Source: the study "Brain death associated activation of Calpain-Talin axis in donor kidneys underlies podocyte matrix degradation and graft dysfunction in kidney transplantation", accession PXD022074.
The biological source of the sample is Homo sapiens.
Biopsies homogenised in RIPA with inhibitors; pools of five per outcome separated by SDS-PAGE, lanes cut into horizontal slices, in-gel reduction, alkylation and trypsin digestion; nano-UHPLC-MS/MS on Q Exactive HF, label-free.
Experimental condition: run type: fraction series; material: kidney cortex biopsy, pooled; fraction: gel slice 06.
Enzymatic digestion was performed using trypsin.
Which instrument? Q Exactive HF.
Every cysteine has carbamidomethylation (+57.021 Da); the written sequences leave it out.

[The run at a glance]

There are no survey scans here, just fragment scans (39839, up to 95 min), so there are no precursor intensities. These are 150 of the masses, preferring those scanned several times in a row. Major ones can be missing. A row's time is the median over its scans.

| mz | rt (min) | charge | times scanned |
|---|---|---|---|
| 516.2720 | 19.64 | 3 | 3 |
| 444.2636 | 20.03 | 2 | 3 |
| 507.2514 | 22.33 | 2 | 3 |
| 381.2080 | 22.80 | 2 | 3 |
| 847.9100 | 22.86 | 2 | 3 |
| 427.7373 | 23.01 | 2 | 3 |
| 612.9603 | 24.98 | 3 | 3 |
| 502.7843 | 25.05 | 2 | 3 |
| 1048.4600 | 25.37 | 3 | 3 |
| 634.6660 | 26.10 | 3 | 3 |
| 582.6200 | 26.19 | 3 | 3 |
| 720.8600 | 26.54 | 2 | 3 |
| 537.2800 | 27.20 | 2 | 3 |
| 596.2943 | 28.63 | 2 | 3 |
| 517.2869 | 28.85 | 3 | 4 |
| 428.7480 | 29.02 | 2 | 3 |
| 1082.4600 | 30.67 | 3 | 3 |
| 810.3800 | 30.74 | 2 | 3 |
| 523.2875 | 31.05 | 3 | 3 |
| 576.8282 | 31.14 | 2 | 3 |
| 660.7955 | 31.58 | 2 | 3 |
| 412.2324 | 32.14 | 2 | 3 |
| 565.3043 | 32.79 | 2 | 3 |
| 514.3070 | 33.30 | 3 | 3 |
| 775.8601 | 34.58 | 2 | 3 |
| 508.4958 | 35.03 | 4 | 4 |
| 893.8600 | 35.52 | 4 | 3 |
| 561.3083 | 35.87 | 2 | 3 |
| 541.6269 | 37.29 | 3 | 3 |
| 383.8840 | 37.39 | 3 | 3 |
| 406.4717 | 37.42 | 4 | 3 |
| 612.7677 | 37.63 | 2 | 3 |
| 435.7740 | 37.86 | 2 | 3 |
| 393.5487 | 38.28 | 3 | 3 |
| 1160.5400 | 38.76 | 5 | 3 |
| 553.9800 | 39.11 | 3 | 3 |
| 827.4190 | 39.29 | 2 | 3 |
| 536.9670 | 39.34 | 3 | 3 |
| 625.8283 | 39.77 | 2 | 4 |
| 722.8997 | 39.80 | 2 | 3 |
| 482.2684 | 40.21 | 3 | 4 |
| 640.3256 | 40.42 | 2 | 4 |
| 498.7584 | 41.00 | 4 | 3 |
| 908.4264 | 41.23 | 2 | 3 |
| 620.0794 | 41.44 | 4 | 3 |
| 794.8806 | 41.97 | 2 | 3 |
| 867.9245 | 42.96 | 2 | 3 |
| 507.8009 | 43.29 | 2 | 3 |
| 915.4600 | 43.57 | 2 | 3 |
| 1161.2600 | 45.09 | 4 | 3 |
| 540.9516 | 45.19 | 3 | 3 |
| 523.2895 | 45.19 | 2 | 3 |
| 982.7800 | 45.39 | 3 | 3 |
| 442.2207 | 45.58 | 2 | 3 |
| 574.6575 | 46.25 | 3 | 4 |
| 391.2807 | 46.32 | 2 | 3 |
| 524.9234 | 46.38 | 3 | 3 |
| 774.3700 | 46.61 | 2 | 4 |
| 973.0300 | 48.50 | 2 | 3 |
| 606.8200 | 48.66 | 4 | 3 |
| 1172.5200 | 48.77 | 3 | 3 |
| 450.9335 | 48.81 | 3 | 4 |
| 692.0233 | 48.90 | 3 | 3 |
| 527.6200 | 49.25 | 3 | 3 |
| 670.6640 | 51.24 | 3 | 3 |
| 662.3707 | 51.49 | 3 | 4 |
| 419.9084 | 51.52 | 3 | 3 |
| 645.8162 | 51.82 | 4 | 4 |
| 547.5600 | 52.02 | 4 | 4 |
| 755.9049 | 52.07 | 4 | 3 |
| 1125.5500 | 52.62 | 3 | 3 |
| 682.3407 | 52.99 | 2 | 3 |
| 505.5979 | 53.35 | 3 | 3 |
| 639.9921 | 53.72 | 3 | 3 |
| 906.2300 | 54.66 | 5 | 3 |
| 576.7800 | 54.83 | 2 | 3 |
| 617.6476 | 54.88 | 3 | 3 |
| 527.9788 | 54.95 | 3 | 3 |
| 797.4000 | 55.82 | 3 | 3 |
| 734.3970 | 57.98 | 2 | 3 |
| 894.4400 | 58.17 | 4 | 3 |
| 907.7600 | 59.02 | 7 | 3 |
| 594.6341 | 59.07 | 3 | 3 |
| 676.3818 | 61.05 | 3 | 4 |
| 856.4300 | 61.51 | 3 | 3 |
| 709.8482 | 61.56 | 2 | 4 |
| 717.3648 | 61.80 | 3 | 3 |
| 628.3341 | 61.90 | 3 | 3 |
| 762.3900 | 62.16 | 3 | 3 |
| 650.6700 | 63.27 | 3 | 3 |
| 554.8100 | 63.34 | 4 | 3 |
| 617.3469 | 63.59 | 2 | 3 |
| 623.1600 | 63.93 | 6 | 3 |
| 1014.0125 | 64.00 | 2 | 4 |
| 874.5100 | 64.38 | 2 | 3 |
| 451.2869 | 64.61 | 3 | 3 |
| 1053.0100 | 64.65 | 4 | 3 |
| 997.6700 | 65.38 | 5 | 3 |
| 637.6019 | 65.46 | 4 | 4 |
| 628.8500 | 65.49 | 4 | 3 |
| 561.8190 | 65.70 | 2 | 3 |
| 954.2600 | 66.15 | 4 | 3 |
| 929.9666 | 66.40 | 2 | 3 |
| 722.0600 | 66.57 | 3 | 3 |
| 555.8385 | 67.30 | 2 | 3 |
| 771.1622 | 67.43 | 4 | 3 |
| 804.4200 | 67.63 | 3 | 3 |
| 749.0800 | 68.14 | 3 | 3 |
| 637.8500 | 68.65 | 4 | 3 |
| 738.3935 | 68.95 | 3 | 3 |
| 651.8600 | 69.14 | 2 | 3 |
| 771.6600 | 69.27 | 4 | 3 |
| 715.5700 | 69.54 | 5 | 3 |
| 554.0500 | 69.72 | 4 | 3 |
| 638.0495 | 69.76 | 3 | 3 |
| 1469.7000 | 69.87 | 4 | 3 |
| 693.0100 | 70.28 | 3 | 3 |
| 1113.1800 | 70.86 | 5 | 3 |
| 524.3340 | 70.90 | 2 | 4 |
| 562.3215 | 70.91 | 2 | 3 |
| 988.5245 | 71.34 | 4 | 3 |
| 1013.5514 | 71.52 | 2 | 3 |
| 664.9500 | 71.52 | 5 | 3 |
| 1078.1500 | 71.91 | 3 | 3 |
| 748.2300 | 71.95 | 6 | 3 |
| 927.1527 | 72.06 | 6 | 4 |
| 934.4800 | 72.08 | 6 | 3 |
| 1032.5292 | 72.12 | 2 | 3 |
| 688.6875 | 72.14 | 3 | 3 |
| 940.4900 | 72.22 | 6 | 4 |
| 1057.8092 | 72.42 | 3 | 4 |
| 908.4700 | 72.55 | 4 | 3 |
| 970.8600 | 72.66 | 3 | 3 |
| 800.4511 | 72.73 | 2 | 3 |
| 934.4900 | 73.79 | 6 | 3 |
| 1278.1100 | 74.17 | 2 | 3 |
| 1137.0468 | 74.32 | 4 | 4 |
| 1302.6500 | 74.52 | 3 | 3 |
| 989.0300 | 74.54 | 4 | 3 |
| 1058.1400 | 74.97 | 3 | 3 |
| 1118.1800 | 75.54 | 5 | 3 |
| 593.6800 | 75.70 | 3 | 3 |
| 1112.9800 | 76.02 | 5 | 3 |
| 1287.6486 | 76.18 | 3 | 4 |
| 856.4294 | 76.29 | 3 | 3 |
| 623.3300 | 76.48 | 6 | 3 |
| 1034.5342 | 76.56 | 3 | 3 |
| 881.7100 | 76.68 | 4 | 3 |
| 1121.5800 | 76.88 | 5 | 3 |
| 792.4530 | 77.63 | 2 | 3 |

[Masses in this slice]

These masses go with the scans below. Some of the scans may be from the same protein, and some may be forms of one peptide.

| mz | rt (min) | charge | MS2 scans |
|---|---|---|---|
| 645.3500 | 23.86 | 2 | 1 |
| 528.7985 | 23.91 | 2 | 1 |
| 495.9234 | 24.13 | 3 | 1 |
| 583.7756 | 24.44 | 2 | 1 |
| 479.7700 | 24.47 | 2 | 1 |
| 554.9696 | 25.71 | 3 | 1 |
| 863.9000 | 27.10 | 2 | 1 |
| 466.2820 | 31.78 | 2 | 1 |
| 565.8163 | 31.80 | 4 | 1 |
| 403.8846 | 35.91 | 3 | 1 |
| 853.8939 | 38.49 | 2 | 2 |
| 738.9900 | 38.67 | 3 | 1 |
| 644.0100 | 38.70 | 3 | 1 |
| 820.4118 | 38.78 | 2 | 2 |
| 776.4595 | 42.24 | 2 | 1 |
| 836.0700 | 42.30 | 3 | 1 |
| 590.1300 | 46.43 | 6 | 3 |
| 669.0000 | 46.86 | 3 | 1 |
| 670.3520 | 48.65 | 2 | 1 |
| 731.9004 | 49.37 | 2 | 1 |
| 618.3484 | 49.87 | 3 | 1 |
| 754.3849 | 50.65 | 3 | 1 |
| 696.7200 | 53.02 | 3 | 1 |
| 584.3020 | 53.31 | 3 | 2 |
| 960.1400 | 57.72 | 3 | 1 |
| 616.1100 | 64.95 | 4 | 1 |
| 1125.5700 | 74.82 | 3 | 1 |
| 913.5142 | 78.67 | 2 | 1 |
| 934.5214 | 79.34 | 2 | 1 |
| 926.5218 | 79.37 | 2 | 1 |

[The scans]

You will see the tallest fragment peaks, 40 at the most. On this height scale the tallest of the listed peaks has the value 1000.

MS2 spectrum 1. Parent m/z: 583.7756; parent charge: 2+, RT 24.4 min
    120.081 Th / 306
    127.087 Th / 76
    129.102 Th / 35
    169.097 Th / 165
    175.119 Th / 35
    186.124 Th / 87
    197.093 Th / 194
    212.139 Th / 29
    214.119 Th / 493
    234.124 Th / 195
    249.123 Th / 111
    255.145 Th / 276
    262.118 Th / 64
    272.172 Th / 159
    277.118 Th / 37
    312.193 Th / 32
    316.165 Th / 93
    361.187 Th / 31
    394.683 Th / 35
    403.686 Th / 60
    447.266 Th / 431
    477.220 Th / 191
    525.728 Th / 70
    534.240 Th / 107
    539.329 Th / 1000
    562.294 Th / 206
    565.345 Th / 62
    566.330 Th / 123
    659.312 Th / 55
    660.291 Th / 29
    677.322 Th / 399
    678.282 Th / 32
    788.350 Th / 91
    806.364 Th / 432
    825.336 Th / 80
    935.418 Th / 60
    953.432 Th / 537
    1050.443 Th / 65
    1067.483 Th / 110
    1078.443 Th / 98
Peaks accounted for:
  953.432 y8
  214.119 b2
  806.364 y7
  447.266 y4
  677.322 y6
  120.081 imm F
  562.294 y5
  234.124 internal NF-CO
  197.093 b2-NH3
  477.220 y8^2
  249.123 internal FE-CO
  1067.483 y9
  534.240 y9^2
  788.350 y7-H2O
  186.124 a2
  525.728 y9-NH3^2
  1050.443 y9-NH3
  262.118 internal NF
  403.686 y7^2
  935.418 y8-H2O
  659.312 y6-H2O
  277.118 internal FE
  129.102 y1-H2O
  394.683 y7-H2O^2
  361.187 b3
  660.291 y6-NH3
Proposed sequence: VNFEDDSRGK
Confidence in the match: 99%
Other candidates: nothing close

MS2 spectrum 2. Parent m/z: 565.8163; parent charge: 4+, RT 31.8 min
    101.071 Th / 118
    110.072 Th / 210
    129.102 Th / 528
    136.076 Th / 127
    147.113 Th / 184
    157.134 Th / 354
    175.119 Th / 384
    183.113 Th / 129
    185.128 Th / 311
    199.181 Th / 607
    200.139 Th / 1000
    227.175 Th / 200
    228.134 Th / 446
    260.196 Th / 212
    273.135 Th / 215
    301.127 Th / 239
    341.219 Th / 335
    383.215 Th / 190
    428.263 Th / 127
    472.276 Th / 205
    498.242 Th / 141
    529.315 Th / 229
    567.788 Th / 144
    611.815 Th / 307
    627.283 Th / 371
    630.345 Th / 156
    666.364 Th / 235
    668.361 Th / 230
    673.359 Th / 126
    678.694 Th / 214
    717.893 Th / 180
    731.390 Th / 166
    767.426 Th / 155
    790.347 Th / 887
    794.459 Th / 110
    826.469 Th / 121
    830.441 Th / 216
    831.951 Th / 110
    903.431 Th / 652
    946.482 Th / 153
Peaks accounted for:
  199.181 a2
  175.119 y1
  611.815 y11^2
  666.364 y6
  668.361 y12^2
  529.315 y5
  678.694 y19^3
  110.072 imm H
  227.175 b2
  717.893 y13^2
  767.426 y14^2
  567.788 y10-NH3^2
  428.263 y4
  826.469 b8
  101.071 imm Q
  831.951 y15^2
  794.459 y7
Proposed sequence: IIAGDKEVVIAQNDKHTGPVR
Confidence in the match: 99%
Other candidates: nothing close

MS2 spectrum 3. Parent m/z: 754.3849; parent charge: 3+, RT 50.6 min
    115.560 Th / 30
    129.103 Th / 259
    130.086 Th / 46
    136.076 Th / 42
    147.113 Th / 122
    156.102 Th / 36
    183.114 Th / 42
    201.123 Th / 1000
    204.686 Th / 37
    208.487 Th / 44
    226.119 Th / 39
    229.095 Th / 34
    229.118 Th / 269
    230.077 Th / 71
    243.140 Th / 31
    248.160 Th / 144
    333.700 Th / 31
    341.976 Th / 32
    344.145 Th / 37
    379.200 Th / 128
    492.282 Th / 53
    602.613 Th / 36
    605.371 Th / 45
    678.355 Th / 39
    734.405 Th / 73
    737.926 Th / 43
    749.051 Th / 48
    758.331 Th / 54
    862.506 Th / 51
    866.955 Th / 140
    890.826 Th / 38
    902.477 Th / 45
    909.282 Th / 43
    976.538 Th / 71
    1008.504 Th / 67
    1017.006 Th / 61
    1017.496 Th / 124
Peaks accounted for:
  201.123 a2
  229.118 b2
  129.103 y1-H2O
  248.160 y2
  866.955 y15^2
  379.200 y3
  147.113 y1
  734.405 y6
  976.538 y8
  230.077 internal DN
  1008.504 y18-NH3^2
  1017.006 y18^2
  492.282 y4
  862.506 y7
  130.086 y1-NH3
  605.371 y5
  902.477 y16^2
  737.926 y13^2
  344.145 b3
Proposed sequence: DLDNAEEKADALNKELLMTK
Confidence in the match: 99%
Other candidates: nothing close

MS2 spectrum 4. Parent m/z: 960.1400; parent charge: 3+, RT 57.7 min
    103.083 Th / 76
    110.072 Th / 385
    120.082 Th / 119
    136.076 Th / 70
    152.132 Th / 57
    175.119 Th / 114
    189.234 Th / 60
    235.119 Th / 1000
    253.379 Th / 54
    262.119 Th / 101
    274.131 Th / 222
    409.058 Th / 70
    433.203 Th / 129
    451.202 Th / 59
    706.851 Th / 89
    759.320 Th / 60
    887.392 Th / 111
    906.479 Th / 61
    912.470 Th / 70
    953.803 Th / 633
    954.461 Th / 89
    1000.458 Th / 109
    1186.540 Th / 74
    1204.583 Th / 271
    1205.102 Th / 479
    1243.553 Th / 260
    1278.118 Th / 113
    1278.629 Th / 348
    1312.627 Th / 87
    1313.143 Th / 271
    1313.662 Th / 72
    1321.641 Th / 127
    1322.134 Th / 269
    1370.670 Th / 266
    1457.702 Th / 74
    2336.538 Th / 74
Peaks accounted for:
  235.119 b2
  953.803 parent-H2O^3
  1205.102 y20^2
  110.072 imm H
  1278.629 y21^2
  1313.143 y22-H2O^2
  1322.134 y22^2
  1370.670 y23^2
  433.203 y3
  120.082 imm F
  175.119 y1
  706.851 y11^2
  136.076 imm Y
  451.202 b4-H2O
Proposed sequence: HPSFPTTQQLNVDRVFALYN(+0.98)DEER picked at isotope +1
Confidence in the match: 40%
Other candidates: HPSFPTTQQLNVDRVFALYNDEER picked at isotope +2 - 30%; HPSFPTTQQLN(+0.98)VDRVFALYNDEER picked at isotope +1 - 10%
Either deamidation, or the instrument picked a heavier isotope.

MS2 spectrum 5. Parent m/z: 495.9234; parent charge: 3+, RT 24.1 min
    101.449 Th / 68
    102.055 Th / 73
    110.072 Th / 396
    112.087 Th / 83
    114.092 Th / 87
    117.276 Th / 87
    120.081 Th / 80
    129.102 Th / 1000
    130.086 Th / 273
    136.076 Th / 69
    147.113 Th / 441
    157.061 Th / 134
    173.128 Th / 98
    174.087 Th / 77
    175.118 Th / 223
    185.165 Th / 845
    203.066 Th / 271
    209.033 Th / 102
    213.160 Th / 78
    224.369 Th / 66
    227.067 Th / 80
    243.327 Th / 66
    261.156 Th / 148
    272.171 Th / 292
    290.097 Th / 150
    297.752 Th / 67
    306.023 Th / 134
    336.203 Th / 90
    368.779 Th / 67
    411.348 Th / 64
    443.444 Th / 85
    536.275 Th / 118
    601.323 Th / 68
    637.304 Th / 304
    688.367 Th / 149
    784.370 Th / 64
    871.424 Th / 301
Peaks accounted for:
  129.102 y1-H2O
  185.165 a2
  147.113 y1
  110.072 imm H
  637.304 y11^2
  871.424 y7
  130.086 y1-NH3
  203.066 internal SD
  290.097 internal SDS
  261.156 y2
  536.275 y9^2
  213.160 b2
  102.055 imm E
Proposed sequence: LVSDSLSEHEKNK
Confidence in the match: 90%
Other candidates: nothing close

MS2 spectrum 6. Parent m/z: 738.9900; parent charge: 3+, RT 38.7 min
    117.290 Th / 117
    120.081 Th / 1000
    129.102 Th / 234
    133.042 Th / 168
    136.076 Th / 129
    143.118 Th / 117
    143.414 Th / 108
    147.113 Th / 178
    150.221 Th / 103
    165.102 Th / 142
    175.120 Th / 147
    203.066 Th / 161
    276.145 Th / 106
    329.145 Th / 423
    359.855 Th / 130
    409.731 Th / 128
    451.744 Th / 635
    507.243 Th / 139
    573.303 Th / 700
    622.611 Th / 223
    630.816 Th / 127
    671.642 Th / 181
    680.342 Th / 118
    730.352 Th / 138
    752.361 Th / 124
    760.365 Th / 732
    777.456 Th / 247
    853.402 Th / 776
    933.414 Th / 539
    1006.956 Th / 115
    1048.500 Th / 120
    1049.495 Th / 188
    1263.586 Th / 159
Peaks accounted for:
  120.081 imm F
  853.402 y14^2
  760.365 y13^2
  573.303 y10^2
  451.744 y8^2
  933.414 y15^2
  671.642 y16^3
  133.042 imm C(cam)
  203.066 b2
  175.120 y1
  630.816 y11^2
  680.342 y12^2
  1006.956 y16^2
Proposed sequence: SDFCWCVDKDGREVQGTR
Confidence in the match: 90%
Other candidates: nothing close

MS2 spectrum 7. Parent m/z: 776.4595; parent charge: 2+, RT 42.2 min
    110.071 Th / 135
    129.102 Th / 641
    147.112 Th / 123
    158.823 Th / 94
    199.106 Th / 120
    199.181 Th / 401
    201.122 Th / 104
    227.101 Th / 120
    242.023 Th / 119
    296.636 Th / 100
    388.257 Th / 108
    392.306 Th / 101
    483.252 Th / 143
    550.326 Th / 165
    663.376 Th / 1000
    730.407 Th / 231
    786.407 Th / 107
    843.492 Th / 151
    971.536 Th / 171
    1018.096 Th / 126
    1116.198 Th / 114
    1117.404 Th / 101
Peaks accounted for:
  663.376 y11^2
  129.102 y1-H2O
  199.181 a2
  730.407 y6
  550.326 y9^2
  843.492 y7
  483.252 internal PEKQ
  147.112 y1
  199.106 internal PE-CO
  227.101 internal PE
  388.257 y3
Proposed sequence: LIPEKQILNDQLK
Confidence in the match: 99%
Other candidates: nothing close

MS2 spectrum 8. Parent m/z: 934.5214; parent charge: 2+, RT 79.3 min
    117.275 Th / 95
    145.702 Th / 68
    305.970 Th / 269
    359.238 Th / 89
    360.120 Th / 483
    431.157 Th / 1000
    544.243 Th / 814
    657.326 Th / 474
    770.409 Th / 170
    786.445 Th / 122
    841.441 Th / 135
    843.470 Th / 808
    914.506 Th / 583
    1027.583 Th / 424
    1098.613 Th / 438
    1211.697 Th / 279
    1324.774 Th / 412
Peaks accounted for:
  431.157 b4
  544.243 b5
  843.470 y8
  914.506 y9
  360.120 b3
  657.326 b6
  1098.613 y11
  1027.583 y10
  1324.774 y13
  1211.697 y12
  770.409 b7
  841.441 b8
  786.445 y7
  359.238 y3
Proposed sequence: (+26.02)-M(+15.99)ADAIILAIAGGQELLAR
Confidence in the match: 90%
Other candidates: nothing close

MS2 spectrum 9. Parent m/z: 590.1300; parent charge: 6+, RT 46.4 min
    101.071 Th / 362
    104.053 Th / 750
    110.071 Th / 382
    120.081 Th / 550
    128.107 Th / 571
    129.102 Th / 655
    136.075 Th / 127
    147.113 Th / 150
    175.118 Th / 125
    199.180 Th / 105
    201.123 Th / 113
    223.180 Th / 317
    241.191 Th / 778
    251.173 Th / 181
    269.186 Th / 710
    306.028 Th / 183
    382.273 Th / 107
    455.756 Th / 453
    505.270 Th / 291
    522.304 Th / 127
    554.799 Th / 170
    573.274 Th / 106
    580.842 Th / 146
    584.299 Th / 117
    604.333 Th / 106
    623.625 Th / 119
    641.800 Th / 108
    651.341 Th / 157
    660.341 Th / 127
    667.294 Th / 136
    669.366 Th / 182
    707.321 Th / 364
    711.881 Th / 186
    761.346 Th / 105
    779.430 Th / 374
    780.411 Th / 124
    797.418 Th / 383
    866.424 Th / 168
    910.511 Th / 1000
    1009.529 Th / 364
Peaks accounted for:
  104.053 imm M
  120.081 imm F
  110.071 imm H
  779.430 y6
  1009.529 y8
  101.071 imm Q
  505.270 y8^2
  711.881 y12^2
  554.799 y9^2
  651.341 y5
  667.294 b12-NH3^2
  522.304 y4
  175.118 y1
  604.333 y10^2
Proposed sequence: MPSHQGAEQQQQQHHVFISQVVTEKEFLSR picked at isotope +2
Confidence in the match: 70%
Other candidates: nothing close

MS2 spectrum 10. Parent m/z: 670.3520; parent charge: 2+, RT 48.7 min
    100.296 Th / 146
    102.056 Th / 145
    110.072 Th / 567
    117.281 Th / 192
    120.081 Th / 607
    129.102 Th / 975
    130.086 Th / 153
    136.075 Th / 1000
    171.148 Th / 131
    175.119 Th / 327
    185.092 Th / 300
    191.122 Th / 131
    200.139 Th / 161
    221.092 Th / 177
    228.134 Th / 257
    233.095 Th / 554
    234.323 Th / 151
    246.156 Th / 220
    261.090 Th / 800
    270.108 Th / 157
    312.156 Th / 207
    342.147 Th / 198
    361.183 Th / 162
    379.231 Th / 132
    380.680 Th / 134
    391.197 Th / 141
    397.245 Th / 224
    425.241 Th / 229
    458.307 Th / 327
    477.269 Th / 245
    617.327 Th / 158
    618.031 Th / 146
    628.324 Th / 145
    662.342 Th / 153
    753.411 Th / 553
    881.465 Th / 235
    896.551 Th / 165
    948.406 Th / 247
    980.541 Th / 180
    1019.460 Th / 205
Peaks accounted for:
  136.075 imm Y
  129.102 y1-H2O
  261.090 b2
  233.095 a2
  753.411 y7
  477.269 y5
  881.465 y8
  342.147 b3-H2O
  980.541 y9
  200.139 y2-H2O
  130.086 y1-NH3
  102.056 a1
  391.197 internal VQY
Proposed sequence: EMVVQYISATAK
Confidence in the match: 90%
Other candidates: nothing close

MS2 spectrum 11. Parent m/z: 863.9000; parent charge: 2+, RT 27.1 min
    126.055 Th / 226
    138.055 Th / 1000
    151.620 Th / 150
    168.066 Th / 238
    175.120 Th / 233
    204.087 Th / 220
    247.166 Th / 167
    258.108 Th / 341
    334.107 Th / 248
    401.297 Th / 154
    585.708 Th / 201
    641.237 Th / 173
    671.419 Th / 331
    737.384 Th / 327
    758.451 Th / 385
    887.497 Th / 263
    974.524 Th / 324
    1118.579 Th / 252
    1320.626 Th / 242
Peaks accounted for:
  758.451 y7
  258.108 b3-H2O
  671.419 y6
  974.524 y9
  887.497 y8
  1118.579 y11
  334.107 internal SMD
  1320.626 y13
  175.120 y1
Proposed sequence: STSMDSGSSESPASLKR
Confidence in the match: 90%
Other candidates: nothing close

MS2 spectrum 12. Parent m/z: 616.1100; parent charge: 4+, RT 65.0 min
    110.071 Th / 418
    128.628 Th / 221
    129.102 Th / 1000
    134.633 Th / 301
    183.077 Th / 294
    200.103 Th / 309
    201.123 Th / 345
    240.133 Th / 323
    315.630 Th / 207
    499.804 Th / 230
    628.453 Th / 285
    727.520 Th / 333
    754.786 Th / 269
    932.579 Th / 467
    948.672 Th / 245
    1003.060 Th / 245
Peaks accounted for:
  129.102 y1-H2O
  932.579 y16^2
  110.071 imm H
  727.520 y6
  200.103 b2
  183.077 b2-NH3
  628.453 y5
Proposed sequence: AQDGSHPLSLQDLIEKVVILRK picked at isotope +2
Confidence in the match: 60%
Other candidates: nothing close

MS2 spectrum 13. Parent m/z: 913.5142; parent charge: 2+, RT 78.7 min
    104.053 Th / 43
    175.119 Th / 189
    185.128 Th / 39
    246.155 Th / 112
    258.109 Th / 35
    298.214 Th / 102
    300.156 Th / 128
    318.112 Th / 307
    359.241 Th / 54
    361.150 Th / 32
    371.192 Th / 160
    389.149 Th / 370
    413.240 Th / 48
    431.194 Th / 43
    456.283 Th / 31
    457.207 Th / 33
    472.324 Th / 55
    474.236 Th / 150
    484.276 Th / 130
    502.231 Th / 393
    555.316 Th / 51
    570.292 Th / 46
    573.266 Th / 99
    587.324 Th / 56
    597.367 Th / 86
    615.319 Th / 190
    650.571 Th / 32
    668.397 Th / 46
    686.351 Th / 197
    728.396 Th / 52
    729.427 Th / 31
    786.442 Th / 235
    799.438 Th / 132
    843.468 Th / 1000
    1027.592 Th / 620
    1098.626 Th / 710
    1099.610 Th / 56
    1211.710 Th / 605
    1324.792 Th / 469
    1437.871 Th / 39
Against scan 8, this peptide measures about 42.01 Da lighter. Shared peaks include that scan's y3, y7, y8, y10, y11, y12 and y13. Moved by the same mass: that scan's b3 to 318.112, b4 to 389.149, b5 to 502.231, b6 to 615.319, b7 to 728.396.
Peaks accounted for:
  843.468 y8
  1098.626 y11
  1027.592 y10
  1211.710 y12
  1324.792 y13
  502.231 b5
  389.149 b4
  318.112 b3
  786.442 y7
  615.319 b6
  175.119 y1
  371.192 internal QEL
  474.236 a5
  799.438 b8
  484.276 internal QELL
  300.156 internal DAI
  246.155 y2
  298.214 internal AII
  587.324 a6
  472.324 y4
  359.241 y3
  728.396 b7
  413.240 internal DAII
  104.053 imm M
  185.128 internal AI
  1437.871 y14
  258.109 internal QE
  729.427 y6
Proposed sequence: MADAIILAIAGGQELLAR
Confidence in the match: 99%
Other candidates: nothing close

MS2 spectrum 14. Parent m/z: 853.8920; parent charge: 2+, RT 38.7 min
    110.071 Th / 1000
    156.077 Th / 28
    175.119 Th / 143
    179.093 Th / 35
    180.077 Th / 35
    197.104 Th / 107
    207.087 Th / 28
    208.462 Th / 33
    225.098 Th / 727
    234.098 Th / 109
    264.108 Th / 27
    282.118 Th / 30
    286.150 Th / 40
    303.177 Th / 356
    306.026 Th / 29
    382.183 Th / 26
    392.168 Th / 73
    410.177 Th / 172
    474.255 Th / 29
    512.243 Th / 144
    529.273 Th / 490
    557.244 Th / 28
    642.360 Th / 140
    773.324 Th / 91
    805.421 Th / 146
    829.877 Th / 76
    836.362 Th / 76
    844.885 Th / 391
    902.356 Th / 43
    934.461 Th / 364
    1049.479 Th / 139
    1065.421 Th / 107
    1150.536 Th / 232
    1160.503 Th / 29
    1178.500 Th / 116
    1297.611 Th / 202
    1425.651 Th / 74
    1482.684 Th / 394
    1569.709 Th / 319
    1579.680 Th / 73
Peaks accounted for:
  110.071 imm H
  225.098 b2
  529.273 y4
  1482.684 y12
  844.885 parent-H2O^2
  934.461 y7
  303.177 y2
  1569.709 y13
  1150.536 y9
  1297.611 y10
  410.177 b4
  805.421 y6
  512.243 y4-NH3
  175.119 y1
  642.360 y5
  1049.479 y8
  1178.500 b10
  1065.421 b9
  197.104 a2
  773.324 b7
  1425.651 y11
  392.168 b4-H2O
  902.356 b8
  286.150 y2-NH3
  282.118 b3
  1160.503 b10-H2O
  207.087 b2-H2O
  557.244 b5
  264.108 b3-H2O
  382.183 a4
Proposed sequence: HSGQFTDEYLPEQR
Confidence in the match: 99%
Other candidates: nothing close

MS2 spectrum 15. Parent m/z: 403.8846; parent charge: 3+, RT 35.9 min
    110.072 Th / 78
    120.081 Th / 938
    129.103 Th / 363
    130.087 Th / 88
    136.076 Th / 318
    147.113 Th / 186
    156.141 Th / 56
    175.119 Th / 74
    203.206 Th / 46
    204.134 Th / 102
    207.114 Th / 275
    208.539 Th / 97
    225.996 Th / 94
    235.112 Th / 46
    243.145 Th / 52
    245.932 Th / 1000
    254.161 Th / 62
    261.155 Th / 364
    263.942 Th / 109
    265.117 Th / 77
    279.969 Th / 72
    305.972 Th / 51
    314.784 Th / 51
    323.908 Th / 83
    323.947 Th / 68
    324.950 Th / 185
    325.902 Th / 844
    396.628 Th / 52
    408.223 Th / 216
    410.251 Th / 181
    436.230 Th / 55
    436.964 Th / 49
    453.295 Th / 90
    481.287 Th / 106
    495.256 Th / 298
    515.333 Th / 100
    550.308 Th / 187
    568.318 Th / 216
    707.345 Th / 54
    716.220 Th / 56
Peaks accounted for:
  120.081 imm F
  261.155 y3
  129.103 y1-H2O
  495.256 y5
  568.318 b6
  408.223 y4
  550.308 b6-H2O
  147.113 y1
  410.251 b4
  481.287 b5
  204.134 y2
  453.295 a5
  130.087 y1-NH3
  254.161 b2
  243.145 y3-H2O
Proposed sequence: RPVGASFSFGGK
Confidence in the match: 99%
Other candidates: nothing close

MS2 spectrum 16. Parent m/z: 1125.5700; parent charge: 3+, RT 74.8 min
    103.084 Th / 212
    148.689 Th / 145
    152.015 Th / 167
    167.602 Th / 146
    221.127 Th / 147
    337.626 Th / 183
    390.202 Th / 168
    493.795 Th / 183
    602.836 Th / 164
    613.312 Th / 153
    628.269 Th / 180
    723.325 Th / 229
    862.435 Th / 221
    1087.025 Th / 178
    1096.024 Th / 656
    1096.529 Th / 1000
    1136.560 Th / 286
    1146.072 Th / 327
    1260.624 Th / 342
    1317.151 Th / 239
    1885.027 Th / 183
Peaks accounted for:
  1096.529 y21^2 M+1
  1096.024 y21^2
  1136.560 y11
  723.325 b6-H2O
  862.435 y9
  628.269 b5
  1087.025 y21-H2O^2
  390.202 internal FEL
Proposed sequence: SYTFELLTQVPSSILDLVDDHHGSTGGQTVR picked at isotope +2
Confidence in the match: 30%
Other candidates: SYTFELLTQ(+0.98)VPSSILDLVDDHHGSTGGQTVR picked at isotope +1 - 25%; SYTFELLTQVPSSILDLVDDHHGSTGGQ(+0.98)TVR picked at isotope +1 - 5%
Either deamidation, or the instrument picked a heavier isotope.

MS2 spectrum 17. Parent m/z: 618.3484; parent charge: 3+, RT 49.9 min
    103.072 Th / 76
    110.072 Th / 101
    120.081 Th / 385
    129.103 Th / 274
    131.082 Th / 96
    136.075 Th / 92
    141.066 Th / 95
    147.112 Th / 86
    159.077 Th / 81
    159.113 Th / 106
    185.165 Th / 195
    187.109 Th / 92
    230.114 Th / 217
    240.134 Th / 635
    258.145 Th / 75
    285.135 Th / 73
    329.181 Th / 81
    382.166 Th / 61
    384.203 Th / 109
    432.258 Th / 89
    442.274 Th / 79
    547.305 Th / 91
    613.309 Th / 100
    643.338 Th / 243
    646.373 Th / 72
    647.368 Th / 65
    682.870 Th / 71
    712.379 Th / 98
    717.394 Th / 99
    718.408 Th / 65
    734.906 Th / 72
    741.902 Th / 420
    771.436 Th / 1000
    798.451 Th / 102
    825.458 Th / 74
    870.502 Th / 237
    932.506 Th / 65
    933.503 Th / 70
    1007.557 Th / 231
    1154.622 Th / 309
Peaks accounted for:
  771.436 y6
  240.134 b3-H2O
  741.902 y12^2
  120.081 imm F
  1154.622 y9
  129.103 y1-H2O
  870.502 y7
  1007.557 y8
  230.114 internal TQ
  384.203 internal VFH
  159.113 internal SV-CO
  798.451 y13^2
  110.072 imm H
  131.082 a2
  141.066 b2-H2O
  187.109 internal SV
  432.258 y3
  147.112 y1
  329.181 y5-NH3^2
  159.077 b2
  258.145 b3
  285.135 internal FH
  682.870 y11-NH3^2
Proposed sequence: ASVITQVFHVPLEERK
Confidence in the match: 99%
Other candidates: nothing close

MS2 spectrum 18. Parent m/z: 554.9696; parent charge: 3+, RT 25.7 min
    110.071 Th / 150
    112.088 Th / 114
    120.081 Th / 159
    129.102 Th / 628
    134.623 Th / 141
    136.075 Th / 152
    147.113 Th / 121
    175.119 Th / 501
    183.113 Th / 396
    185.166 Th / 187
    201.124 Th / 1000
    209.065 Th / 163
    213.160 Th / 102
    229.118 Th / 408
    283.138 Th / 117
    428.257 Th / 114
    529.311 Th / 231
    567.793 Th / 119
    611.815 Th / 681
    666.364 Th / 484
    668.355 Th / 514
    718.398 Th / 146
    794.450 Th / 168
Compared with scan 2, the neutral mass is about 597.35 Da lighter. The peaks in common include that scan's y1, y4, y5, y6, y7, y11^2 and y12^2. Moved by the same mass: that scan's b8 to 229.118 (b2 here).
Peaks accounted for:
  201.124 a2
  611.815 y11^2
  668.355 y12^2
  175.119 y1
  666.364 y6
  229.118 b2
  529.311 y5
  185.166 internal VI-CO
  794.450 y7
  110.071 imm H
  567.793 b10^2
  428.257 y4
  213.160 internal VI
Proposed sequence: EVVIAQNDKHTGPVR
Confidence in the match: 99%
Other candidates: nothing close

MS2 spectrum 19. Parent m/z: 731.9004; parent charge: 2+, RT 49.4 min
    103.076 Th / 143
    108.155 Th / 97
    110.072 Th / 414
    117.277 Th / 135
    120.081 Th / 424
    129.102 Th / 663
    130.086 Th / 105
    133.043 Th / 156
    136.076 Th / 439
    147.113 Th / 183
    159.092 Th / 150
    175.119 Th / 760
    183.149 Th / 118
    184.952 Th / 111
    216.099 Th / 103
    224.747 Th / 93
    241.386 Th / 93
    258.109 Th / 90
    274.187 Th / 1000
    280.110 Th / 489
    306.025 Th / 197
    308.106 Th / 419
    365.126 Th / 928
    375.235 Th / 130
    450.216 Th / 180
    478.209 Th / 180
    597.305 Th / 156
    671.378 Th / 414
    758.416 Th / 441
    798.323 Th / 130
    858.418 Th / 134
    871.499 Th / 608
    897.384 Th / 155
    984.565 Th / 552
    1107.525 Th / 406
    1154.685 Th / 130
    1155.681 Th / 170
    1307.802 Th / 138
Peaks accounted for:
  274.187 y2
  365.126 b3
  175.119 y1
  871.499 y8
  280.110 a2
  758.416 y7
  120.081 imm F
  308.106 b2
  671.378 y6
  450.216 a4
  478.209 b4
  1155.681 y11 M+1
  133.043 a1
  1154.685 y11
Proposed sequence: CFGLLLSPGKDVR picked at isotope +1
Confidence in the match: 99%
Other candidates: nothing close

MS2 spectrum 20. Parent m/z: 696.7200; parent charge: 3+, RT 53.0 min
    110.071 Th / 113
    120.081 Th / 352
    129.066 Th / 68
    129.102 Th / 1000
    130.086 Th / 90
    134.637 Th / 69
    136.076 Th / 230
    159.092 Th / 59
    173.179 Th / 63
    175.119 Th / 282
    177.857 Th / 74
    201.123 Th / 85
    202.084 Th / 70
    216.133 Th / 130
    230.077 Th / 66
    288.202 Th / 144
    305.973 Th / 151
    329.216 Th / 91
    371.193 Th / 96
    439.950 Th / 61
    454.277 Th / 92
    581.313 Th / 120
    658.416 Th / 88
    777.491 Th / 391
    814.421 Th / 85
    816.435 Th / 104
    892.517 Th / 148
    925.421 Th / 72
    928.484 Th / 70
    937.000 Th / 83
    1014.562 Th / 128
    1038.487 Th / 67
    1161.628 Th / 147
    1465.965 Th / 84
Peaks accounted for:
  120.081 imm F
  175.119 y1
  1161.628 y9
  288.202 y2
  216.133 b2
  1014.562 y8
  581.313 y9^2
  816.435 y13^2
  371.193 internal LQE
  329.216 b3
  658.416 y5
  814.421 b7
  937.000 y15^2
  928.484 y15-NH3^2
Proposed sequence: SKLQEIDIFNNQLKELR
Confidence in the match: 99%
Other candidates: nothing close

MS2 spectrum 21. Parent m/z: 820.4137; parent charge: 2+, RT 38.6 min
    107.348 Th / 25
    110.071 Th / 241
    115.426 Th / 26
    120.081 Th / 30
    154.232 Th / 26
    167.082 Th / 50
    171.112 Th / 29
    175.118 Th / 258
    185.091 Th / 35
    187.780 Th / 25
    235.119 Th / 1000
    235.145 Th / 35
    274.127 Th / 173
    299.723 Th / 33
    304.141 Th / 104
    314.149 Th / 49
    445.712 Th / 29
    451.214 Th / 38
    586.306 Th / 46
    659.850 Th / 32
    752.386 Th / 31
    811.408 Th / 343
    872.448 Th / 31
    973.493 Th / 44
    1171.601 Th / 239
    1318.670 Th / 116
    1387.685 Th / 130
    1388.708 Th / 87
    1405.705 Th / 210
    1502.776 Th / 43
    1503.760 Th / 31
Peaks accounted for:
  235.119 b2
  811.408 parent-H2O^2
  175.118 y1
  110.071 imm H
  1171.601 y10
  1405.705 y12
  1387.685 y12-H2O
  1318.670 y11
  304.141 b3-H2O
  167.082 internal PS-H2O
  586.306 y10^2
  973.493 y8
  451.214 b4-H2O
  185.091 internal PS
  872.448 y7
  120.081 imm F
Proposed sequence: HPSFPTTQQLNVDR
Confidence in the match: 99%
Other candidates: nothing close

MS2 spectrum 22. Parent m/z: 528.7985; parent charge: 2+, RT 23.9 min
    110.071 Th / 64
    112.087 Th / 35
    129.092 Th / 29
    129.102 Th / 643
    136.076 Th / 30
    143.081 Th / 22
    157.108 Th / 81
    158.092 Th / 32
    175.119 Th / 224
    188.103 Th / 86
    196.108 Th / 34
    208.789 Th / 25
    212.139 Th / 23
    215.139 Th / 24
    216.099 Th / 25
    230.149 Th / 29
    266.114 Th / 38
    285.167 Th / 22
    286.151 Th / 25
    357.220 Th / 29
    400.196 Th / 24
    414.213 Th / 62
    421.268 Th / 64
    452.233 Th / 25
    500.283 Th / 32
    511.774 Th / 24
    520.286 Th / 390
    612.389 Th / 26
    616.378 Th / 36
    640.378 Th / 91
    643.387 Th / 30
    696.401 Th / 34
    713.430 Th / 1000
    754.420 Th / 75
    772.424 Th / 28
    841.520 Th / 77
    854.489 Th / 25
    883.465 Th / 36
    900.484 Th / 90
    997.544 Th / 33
Peaks accounted for:
  520.286 parent-NH3^2
  175.119 y1
  640.378 b5
  900.484 y7
  157.108 y1-H2O
  754.420 b6
  414.213 b3
  883.465 y7-NH3
  112.087 imm R-NH3
  158.092 y1-NH3
  643.387 y5
  772.424 y6
  286.151 y2-NH3
  400.196 y3-NH3
  285.167 b2
Proposed sequence: RQELLNQR
Confidence in the match: 99%
Other candidates: nothing close

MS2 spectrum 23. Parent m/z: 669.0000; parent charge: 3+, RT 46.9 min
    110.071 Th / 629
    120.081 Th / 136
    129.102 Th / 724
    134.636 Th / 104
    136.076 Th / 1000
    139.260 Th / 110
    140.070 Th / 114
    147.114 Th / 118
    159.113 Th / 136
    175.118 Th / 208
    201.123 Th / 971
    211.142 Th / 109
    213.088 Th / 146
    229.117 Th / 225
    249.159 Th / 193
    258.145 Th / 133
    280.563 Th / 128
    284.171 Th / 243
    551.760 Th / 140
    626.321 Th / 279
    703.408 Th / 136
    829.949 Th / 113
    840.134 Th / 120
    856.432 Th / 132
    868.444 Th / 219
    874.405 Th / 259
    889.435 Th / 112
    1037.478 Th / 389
Peaks accounted for:
  136.076 imm Y
  201.123 a2
  129.102 y1-H2O
  110.071 imm H
  1037.478 b8
  626.321 y5
  874.405 b7
  284.171 y2
  229.117 b2
  868.444 y7
  147.114 y1
Proposed sequence: DLINRM(+15.99)DYVEINIDHK picked at isotope +1
Confidence in the match: 90%
Other candidates: nothing close

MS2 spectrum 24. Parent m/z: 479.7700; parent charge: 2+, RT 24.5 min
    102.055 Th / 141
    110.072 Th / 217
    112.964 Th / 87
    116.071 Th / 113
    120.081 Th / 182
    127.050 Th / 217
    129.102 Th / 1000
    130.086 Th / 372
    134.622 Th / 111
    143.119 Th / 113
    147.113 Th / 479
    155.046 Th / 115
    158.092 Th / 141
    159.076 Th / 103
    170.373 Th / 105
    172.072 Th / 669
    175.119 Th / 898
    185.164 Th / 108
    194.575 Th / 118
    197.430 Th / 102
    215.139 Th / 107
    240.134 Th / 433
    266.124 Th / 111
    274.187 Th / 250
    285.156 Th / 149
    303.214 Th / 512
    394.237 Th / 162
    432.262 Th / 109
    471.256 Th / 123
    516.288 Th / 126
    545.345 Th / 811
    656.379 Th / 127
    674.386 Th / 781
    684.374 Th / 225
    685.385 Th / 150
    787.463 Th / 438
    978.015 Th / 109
Peaks accounted for:
  175.119 y1
  545.345 y4
  674.386 y5
  172.072 b2
  303.214 y2
  787.463 y6
  394.237 y6^2
  285.156 b3
  102.055 imm E
  158.092 y1-NH3
  656.379 y5-H2O
  471.256 parent-NH3^2
  155.046 b2-NH3
  432.262 y3
Proposed sequence: GNLELEKR
Confidence in the match: 99%
Other candidates: nothing close

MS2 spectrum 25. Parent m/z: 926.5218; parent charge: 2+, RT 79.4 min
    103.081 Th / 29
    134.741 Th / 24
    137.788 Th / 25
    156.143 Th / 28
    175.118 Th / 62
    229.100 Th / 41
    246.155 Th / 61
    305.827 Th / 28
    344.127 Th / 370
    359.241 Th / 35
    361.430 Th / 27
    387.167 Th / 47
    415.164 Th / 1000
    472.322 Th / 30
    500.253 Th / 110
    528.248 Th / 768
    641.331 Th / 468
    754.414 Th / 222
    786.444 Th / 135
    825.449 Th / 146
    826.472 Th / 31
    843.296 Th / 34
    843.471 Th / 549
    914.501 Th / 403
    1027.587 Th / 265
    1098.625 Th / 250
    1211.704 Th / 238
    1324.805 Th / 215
Compared with scan 8, the neutral mass is about 16.00 Da lighter. Shared peaks include that scan's y3, y7, y8, y9, y10, y11 and y12. Moved by the same mass: scan 8's b3 to 344.127, b4 to 415.164, b5 to 528.248, b6 to 641.331, b7 to 754.414.
Peaks accounted for:
  415.164 b4
  528.248 b5
  843.471 y8
  641.331 b6
  914.501 y9
  344.127 b3
  1027.587 y10
  1098.625 y11
  1211.704 y12
  754.414 b7
  825.449 b8
  786.444 y7
  500.253 a5
  175.118 y1
  246.155 y2
  387.167 a4
  229.100 b2
  359.241 y3
  472.322 y4
Proposed sequence: (+26.02)-MADAIILAIAGGQELLAR
Confidence in the match: 90%
Other candidates: nothing close

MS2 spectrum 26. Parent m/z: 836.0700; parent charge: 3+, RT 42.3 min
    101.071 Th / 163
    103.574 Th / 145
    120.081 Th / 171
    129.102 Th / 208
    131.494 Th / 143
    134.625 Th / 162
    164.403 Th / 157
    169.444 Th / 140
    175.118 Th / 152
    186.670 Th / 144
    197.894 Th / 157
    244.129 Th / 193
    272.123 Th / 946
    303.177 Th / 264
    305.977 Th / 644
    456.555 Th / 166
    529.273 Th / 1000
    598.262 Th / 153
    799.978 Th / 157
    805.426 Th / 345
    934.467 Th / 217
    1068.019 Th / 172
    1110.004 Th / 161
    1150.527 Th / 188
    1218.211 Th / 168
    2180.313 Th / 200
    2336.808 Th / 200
Peaks accounted for:
  529.273 y4
  272.123 b3
  805.426 y6
  303.177 y2
  934.467 y7
  244.129 a3
  1150.527 y9
  1068.019 y18^2
  120.081 imm F
  101.071 imm Q
  175.118 y1
Proposed sequence: DGVVSVNKHSGQFTDEYLPEQR picked at isotope +1
Confidence in the match: 85%
Other candidates: nothing close

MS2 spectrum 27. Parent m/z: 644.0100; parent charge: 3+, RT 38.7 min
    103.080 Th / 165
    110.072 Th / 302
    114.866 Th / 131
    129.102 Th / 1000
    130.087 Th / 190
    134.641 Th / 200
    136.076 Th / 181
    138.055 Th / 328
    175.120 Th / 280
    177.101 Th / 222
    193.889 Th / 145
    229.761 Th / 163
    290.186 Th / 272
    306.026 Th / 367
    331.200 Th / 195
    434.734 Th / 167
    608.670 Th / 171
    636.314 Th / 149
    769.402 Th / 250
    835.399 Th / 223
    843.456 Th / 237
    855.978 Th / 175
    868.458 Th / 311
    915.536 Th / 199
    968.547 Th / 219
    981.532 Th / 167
Peaks accounted for:
  129.102 y1-H2O
  868.458 b8
  769.402 b7
  835.399 y7
  331.200 y3
  130.087 y1-NH3
  434.734 b8^2
  981.532 b9
Proposed sequence: GDRNVNLVLLCSEKPSK picked at isotope +1
Confidence in the match: 90%
Other candidates: nothing close

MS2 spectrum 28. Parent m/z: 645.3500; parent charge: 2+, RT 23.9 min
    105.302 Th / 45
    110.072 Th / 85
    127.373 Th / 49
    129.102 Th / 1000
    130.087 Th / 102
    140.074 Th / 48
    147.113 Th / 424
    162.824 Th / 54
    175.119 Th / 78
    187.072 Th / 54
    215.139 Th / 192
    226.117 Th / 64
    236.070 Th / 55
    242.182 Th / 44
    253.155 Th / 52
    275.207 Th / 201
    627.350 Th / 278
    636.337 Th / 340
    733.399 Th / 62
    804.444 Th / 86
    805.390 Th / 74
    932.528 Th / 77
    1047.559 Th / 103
Peaks accounted for:
  129.102 y1-H2O
  147.113 y1
  636.337 parent-H2O^2
  275.207 y2
  215.139 a2
  1047.559 y9
  130.087 y1-NH3
  804.444 y7
  932.528 y8
  733.399 y6
Proposed sequence: ELDKAESEIKK
Confidence in the match: 95%
Other candidates: nothing close

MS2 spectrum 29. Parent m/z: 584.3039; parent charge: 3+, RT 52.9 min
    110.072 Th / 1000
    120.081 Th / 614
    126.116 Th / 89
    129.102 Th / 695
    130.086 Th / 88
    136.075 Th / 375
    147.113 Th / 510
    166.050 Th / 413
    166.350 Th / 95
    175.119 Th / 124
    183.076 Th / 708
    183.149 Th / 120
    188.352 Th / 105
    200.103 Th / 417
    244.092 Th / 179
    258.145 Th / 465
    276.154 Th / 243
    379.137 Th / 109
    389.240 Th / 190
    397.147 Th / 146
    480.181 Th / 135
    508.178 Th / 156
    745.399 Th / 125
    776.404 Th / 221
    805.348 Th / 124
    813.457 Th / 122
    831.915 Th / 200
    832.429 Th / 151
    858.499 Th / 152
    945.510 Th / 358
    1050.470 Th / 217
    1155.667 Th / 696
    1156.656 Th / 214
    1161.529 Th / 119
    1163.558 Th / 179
Peaks accounted for:
  110.072 imm H
  183.076 b2-NH3
  1155.667 y10
  129.102 y1-H2O
  147.113 y1
  258.145 y2-H2O
  200.103 b2
  945.510 y8
  276.154 y2
  776.404 y14^2
  831.915 y15-NH3^2
  389.240 y3
  244.092 internal QD
  858.499 y7
  397.147 internal DGSH
  745.399 y6
  130.086 y1-NH3
Proposed sequence: AQDGSHPLSLQDLIEK
Confidence in the match: 99%
Other candidates: nothing close

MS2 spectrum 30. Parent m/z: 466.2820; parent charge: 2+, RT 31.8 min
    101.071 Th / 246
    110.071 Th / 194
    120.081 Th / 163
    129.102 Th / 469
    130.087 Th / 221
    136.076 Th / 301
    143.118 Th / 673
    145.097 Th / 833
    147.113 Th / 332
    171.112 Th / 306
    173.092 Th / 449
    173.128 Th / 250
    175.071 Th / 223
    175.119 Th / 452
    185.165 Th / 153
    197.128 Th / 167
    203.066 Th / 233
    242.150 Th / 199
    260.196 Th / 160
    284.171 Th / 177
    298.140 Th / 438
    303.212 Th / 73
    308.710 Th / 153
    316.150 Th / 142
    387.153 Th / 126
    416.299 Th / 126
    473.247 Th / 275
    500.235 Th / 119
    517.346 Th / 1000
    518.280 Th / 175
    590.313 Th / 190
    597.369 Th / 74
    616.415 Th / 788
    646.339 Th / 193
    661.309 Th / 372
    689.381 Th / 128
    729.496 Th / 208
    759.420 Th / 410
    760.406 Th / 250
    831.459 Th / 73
Peaks accounted for:
  517.346 y4
  616.415 y5
  175.119 y1
  298.140 b3-H2O
  203.066 b2
  175.071 a2
  729.496 y6
  308.710 y5^2
  316.150 b3
  416.299 y3
  303.212 y2
Proposed sequence: DSLVTLKR
Confidence in the match: 99%
Other candidates: nothing close

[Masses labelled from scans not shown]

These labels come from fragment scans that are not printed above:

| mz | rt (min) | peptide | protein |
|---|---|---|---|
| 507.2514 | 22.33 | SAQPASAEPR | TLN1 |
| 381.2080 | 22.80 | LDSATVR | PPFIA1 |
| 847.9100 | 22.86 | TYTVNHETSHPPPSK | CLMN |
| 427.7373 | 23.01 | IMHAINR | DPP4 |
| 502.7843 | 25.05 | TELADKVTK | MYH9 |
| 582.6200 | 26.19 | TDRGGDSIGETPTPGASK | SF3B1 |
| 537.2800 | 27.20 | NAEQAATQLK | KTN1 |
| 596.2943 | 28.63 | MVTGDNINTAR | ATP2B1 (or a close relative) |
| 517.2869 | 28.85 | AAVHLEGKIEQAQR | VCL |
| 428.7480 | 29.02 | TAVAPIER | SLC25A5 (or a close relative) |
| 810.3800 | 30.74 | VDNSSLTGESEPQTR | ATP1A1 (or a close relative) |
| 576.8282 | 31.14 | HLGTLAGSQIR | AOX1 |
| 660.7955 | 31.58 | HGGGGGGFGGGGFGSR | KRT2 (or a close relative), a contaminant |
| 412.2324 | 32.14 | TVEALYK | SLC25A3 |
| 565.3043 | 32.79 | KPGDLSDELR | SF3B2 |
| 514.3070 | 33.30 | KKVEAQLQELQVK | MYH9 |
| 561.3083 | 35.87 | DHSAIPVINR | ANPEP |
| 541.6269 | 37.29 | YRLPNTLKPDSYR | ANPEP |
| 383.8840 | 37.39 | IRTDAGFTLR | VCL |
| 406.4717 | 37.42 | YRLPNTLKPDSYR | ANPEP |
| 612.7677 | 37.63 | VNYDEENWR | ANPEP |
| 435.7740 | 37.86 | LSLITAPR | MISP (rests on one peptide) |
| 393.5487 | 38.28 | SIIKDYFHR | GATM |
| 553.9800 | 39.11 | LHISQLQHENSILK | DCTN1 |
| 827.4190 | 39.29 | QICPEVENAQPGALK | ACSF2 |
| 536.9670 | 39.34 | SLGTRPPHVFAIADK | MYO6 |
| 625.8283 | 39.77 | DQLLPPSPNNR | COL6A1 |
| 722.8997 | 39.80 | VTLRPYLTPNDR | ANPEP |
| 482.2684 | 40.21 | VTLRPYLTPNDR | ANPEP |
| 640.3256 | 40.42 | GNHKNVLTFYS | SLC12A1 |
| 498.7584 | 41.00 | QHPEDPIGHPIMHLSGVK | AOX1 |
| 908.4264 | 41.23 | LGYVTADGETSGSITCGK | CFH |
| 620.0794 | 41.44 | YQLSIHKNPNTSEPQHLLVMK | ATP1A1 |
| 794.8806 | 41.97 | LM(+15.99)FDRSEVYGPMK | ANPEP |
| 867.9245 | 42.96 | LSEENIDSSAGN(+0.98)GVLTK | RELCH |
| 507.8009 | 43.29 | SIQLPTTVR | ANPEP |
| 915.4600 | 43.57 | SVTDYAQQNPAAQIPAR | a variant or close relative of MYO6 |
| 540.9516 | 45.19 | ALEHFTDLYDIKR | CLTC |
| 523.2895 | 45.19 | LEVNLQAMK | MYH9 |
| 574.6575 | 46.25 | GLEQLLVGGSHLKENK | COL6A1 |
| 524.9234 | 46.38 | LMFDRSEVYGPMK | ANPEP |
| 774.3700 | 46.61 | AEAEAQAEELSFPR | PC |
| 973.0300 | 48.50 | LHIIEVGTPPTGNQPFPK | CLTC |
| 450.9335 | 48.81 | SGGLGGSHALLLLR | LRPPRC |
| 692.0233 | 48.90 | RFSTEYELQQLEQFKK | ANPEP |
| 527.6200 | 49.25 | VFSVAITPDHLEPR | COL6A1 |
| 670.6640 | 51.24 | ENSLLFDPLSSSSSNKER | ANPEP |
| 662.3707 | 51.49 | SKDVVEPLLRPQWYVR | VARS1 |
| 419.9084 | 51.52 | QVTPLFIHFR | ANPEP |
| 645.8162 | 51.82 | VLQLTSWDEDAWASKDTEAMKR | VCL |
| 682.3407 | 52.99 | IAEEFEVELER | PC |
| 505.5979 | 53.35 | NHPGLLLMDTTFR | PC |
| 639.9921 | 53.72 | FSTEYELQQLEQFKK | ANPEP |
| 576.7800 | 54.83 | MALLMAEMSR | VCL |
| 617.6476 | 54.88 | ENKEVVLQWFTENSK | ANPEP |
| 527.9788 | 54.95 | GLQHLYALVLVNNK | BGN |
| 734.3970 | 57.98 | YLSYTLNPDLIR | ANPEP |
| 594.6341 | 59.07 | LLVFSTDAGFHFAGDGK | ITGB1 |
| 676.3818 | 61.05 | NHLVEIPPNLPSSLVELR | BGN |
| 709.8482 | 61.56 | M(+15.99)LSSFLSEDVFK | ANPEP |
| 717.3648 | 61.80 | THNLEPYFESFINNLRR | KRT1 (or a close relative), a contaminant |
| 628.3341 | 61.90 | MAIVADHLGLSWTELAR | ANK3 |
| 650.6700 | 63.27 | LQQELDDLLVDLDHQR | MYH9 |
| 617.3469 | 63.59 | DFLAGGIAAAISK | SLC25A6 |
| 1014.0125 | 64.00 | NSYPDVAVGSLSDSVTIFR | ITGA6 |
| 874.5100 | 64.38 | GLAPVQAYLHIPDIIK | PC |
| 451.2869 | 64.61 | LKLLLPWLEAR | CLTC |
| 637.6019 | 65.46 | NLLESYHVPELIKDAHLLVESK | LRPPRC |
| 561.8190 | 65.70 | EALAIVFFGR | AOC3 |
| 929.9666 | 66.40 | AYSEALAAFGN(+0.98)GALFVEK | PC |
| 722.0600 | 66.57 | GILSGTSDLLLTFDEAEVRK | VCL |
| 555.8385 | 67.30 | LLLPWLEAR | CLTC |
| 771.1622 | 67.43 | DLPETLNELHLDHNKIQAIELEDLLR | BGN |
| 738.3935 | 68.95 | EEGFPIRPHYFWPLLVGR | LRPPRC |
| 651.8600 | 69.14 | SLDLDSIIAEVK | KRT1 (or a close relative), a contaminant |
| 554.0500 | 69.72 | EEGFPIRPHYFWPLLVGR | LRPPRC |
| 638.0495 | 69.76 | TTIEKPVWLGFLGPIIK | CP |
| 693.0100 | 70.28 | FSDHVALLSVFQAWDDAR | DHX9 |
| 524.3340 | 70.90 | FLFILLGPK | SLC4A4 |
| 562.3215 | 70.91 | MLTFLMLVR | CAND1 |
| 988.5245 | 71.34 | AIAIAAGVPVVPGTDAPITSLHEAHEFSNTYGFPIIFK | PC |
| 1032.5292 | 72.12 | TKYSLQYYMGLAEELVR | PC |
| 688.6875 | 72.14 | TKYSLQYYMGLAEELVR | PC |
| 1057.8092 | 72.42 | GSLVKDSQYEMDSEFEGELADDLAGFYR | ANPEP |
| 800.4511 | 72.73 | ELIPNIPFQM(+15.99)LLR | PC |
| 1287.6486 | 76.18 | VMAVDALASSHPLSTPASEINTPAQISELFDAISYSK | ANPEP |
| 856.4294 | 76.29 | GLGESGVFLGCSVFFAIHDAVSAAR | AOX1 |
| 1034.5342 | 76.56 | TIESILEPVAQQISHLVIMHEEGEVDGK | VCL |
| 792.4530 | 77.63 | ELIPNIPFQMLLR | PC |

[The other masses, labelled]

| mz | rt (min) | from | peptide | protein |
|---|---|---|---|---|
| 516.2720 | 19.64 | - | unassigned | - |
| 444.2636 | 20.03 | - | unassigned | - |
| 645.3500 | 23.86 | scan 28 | ELDKAESEIKK | RABGAP1 |
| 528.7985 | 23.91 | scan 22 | RQELLNQR | ITSN1 |
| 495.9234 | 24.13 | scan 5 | LVSDSLSEHEKNK | ZFR |
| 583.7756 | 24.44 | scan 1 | VNFEDDSRGK | SEC31A |
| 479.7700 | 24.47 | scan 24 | GNLELEKR | ITSN1 |
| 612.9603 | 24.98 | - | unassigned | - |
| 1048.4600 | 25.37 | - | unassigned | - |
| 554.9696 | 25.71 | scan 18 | EVVIAQNDKHTGPVR | SEC31A |
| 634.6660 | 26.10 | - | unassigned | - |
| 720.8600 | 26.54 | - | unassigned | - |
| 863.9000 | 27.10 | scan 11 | STSMDSGSSESPASLKR | ITSN1 |
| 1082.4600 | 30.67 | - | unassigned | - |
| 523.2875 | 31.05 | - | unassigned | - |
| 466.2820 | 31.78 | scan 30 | DSLVTLKR | ITSN1 |
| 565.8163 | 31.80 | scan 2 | IIAGDKEVVIAQNDKHTGPVR | SEC31A |
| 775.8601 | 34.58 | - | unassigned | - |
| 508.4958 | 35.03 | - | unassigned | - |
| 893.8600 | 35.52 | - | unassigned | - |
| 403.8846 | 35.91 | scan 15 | RPVGASFSFGGK | SEC31A |
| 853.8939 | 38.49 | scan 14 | HSGQFTDEYLPEQR | NID2 |
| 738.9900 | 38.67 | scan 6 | SDFCWCVDKDGREVQGTR | NID2 |
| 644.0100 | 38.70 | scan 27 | GDRNVNLVLLCSEKPSK picked at isotope +1 | ZFR |
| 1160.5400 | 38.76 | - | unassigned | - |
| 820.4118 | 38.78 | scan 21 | HPSFPTTQQLNVDR | NID2 |
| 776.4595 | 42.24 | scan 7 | LIPEKQILNDQLK | ITSN1 |
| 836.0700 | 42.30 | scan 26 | DGVVSVNKHSGQFTDEYLPEQR picked at isotope +1 | NID2 |
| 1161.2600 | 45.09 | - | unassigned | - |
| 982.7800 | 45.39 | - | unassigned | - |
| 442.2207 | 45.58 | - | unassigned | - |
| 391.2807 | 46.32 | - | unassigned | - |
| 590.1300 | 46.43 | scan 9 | MPSHQGAEQQQQQHHVFISQVVTEKEFLSR picked at isotope +2 (uncertain) | SEC31A, if the peptide is right |
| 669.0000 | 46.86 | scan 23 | DLINRM(+15.99)DYVEINIDHK picked at isotope +1 | HDLBP |
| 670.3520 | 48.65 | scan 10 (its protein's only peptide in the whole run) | EMVVQYISATAK | DIAPH2 (rests on one peptide) |
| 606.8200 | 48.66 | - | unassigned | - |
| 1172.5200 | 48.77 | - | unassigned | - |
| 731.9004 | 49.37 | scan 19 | CFGLLLSPGKDVR picked at isotope +1 | RABGAP1 |
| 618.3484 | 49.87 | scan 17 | ASVITQVFHVPLEERK | HDLBP |
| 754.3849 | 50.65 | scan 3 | DLDNAEEKADALNKELLMTK | RABGAP1 |
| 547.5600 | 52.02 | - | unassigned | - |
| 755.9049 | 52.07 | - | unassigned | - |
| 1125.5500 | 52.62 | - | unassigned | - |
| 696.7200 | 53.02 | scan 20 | SKLQEIDIFNNQLKELR | ITSN1 |
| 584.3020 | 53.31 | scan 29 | AQDGSHPLSLQDLIEK | SEC31A |
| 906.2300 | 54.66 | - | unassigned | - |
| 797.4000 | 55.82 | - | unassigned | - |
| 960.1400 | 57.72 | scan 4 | HPSFPTTQQLNVDRVFALYN(+0.98)DEER picked at isotope +1 (only a guess) | NID2, if the peptide is right |
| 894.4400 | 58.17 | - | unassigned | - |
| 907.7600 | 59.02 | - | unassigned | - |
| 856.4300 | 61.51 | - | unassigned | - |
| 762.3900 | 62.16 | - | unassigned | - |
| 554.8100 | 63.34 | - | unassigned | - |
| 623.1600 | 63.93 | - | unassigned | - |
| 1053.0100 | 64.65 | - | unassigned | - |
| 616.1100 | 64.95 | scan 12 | AQDGSHPLSLQDLIEKVVILRK picked at isotope +2 (uncertain) | SEC31A, if the peptide is right |
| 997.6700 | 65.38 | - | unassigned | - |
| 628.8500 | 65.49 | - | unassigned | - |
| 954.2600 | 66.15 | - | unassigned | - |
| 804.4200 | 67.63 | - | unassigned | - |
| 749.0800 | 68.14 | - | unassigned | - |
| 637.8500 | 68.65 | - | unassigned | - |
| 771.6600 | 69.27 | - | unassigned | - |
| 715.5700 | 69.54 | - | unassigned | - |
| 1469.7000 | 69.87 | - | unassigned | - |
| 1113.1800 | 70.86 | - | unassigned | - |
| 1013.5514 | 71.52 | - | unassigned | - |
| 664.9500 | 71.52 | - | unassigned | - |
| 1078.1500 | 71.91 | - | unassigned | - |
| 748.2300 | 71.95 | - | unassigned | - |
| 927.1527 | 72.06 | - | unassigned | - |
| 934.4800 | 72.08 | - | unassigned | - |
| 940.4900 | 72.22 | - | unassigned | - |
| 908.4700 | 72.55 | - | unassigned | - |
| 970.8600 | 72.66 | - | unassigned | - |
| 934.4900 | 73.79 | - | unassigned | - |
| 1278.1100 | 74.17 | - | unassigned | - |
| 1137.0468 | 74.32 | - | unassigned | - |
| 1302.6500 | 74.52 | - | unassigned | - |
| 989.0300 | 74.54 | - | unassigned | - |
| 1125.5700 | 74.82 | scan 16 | SYTFELLTQVPSSILDLVDDHHGSTGGQTVR picked at isotope +2 (only a guess) | PDGFRA, if the peptide is right |
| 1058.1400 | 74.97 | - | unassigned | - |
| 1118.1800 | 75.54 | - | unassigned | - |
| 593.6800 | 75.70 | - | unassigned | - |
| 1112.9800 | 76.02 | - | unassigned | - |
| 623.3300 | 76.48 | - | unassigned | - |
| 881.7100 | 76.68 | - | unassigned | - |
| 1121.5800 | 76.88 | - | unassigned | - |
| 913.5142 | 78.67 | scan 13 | MADAIILAIAGGQELLAR | SEC31A |
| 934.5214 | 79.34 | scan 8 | (+26.02)-M(+15.99)ADAIILAIAGGQELLAR | SEC31A |
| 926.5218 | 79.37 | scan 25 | (+26.02)-MADAIILAIAGGQELLAR | SEC31A |

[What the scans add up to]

- Scans 1, 2, 8, 13, 15, 18, 25 and 29: 6 peptides of Protein transport protein Sec31A (SEC31A, O94979). These scans cover residues 106-126, 392-403, 479-488, 595-612 and 708-723 of its 1220 residues. Scans 9 and 12 may belong here too.
- Scans 3, 19 and 28: 3 peptides of Rab GTPase-activating protein 1 (RABGAP1, Q9Y3P9). These scans cover residues 346-358, 873-892 and 919-929 of its 1069 residues.
- Scans 5 and 27: 2 peptides of Zinc finger RNA-binding protein (ZFR, Q96KR1). These scans cover residues 757-769 and 802-818 of its 1074 residues.
- Scans 6, 14, 21 and 26: 4 peptides of Nidogen-2 (NID2, Q14112). These scans cover residues 715-728, 1058-1075 and 1336-1357 of its 1375 residues. Scan 4 may belong here too.
- Scans 7, 11, 20, 22, 24 and 30: 6 peptides of Intersectin-1 (ITSN1, Q15811). These scans cover residues 361-368, 454-461, 541-553, 563-570, 595-611 and 976-992 of its 1721 residues.
- Scans 17 and 23: 2 peptides of Vigilin (HDLBP, Q00341). These scans cover residues 73-88 and 430-445 of its 1268 residues.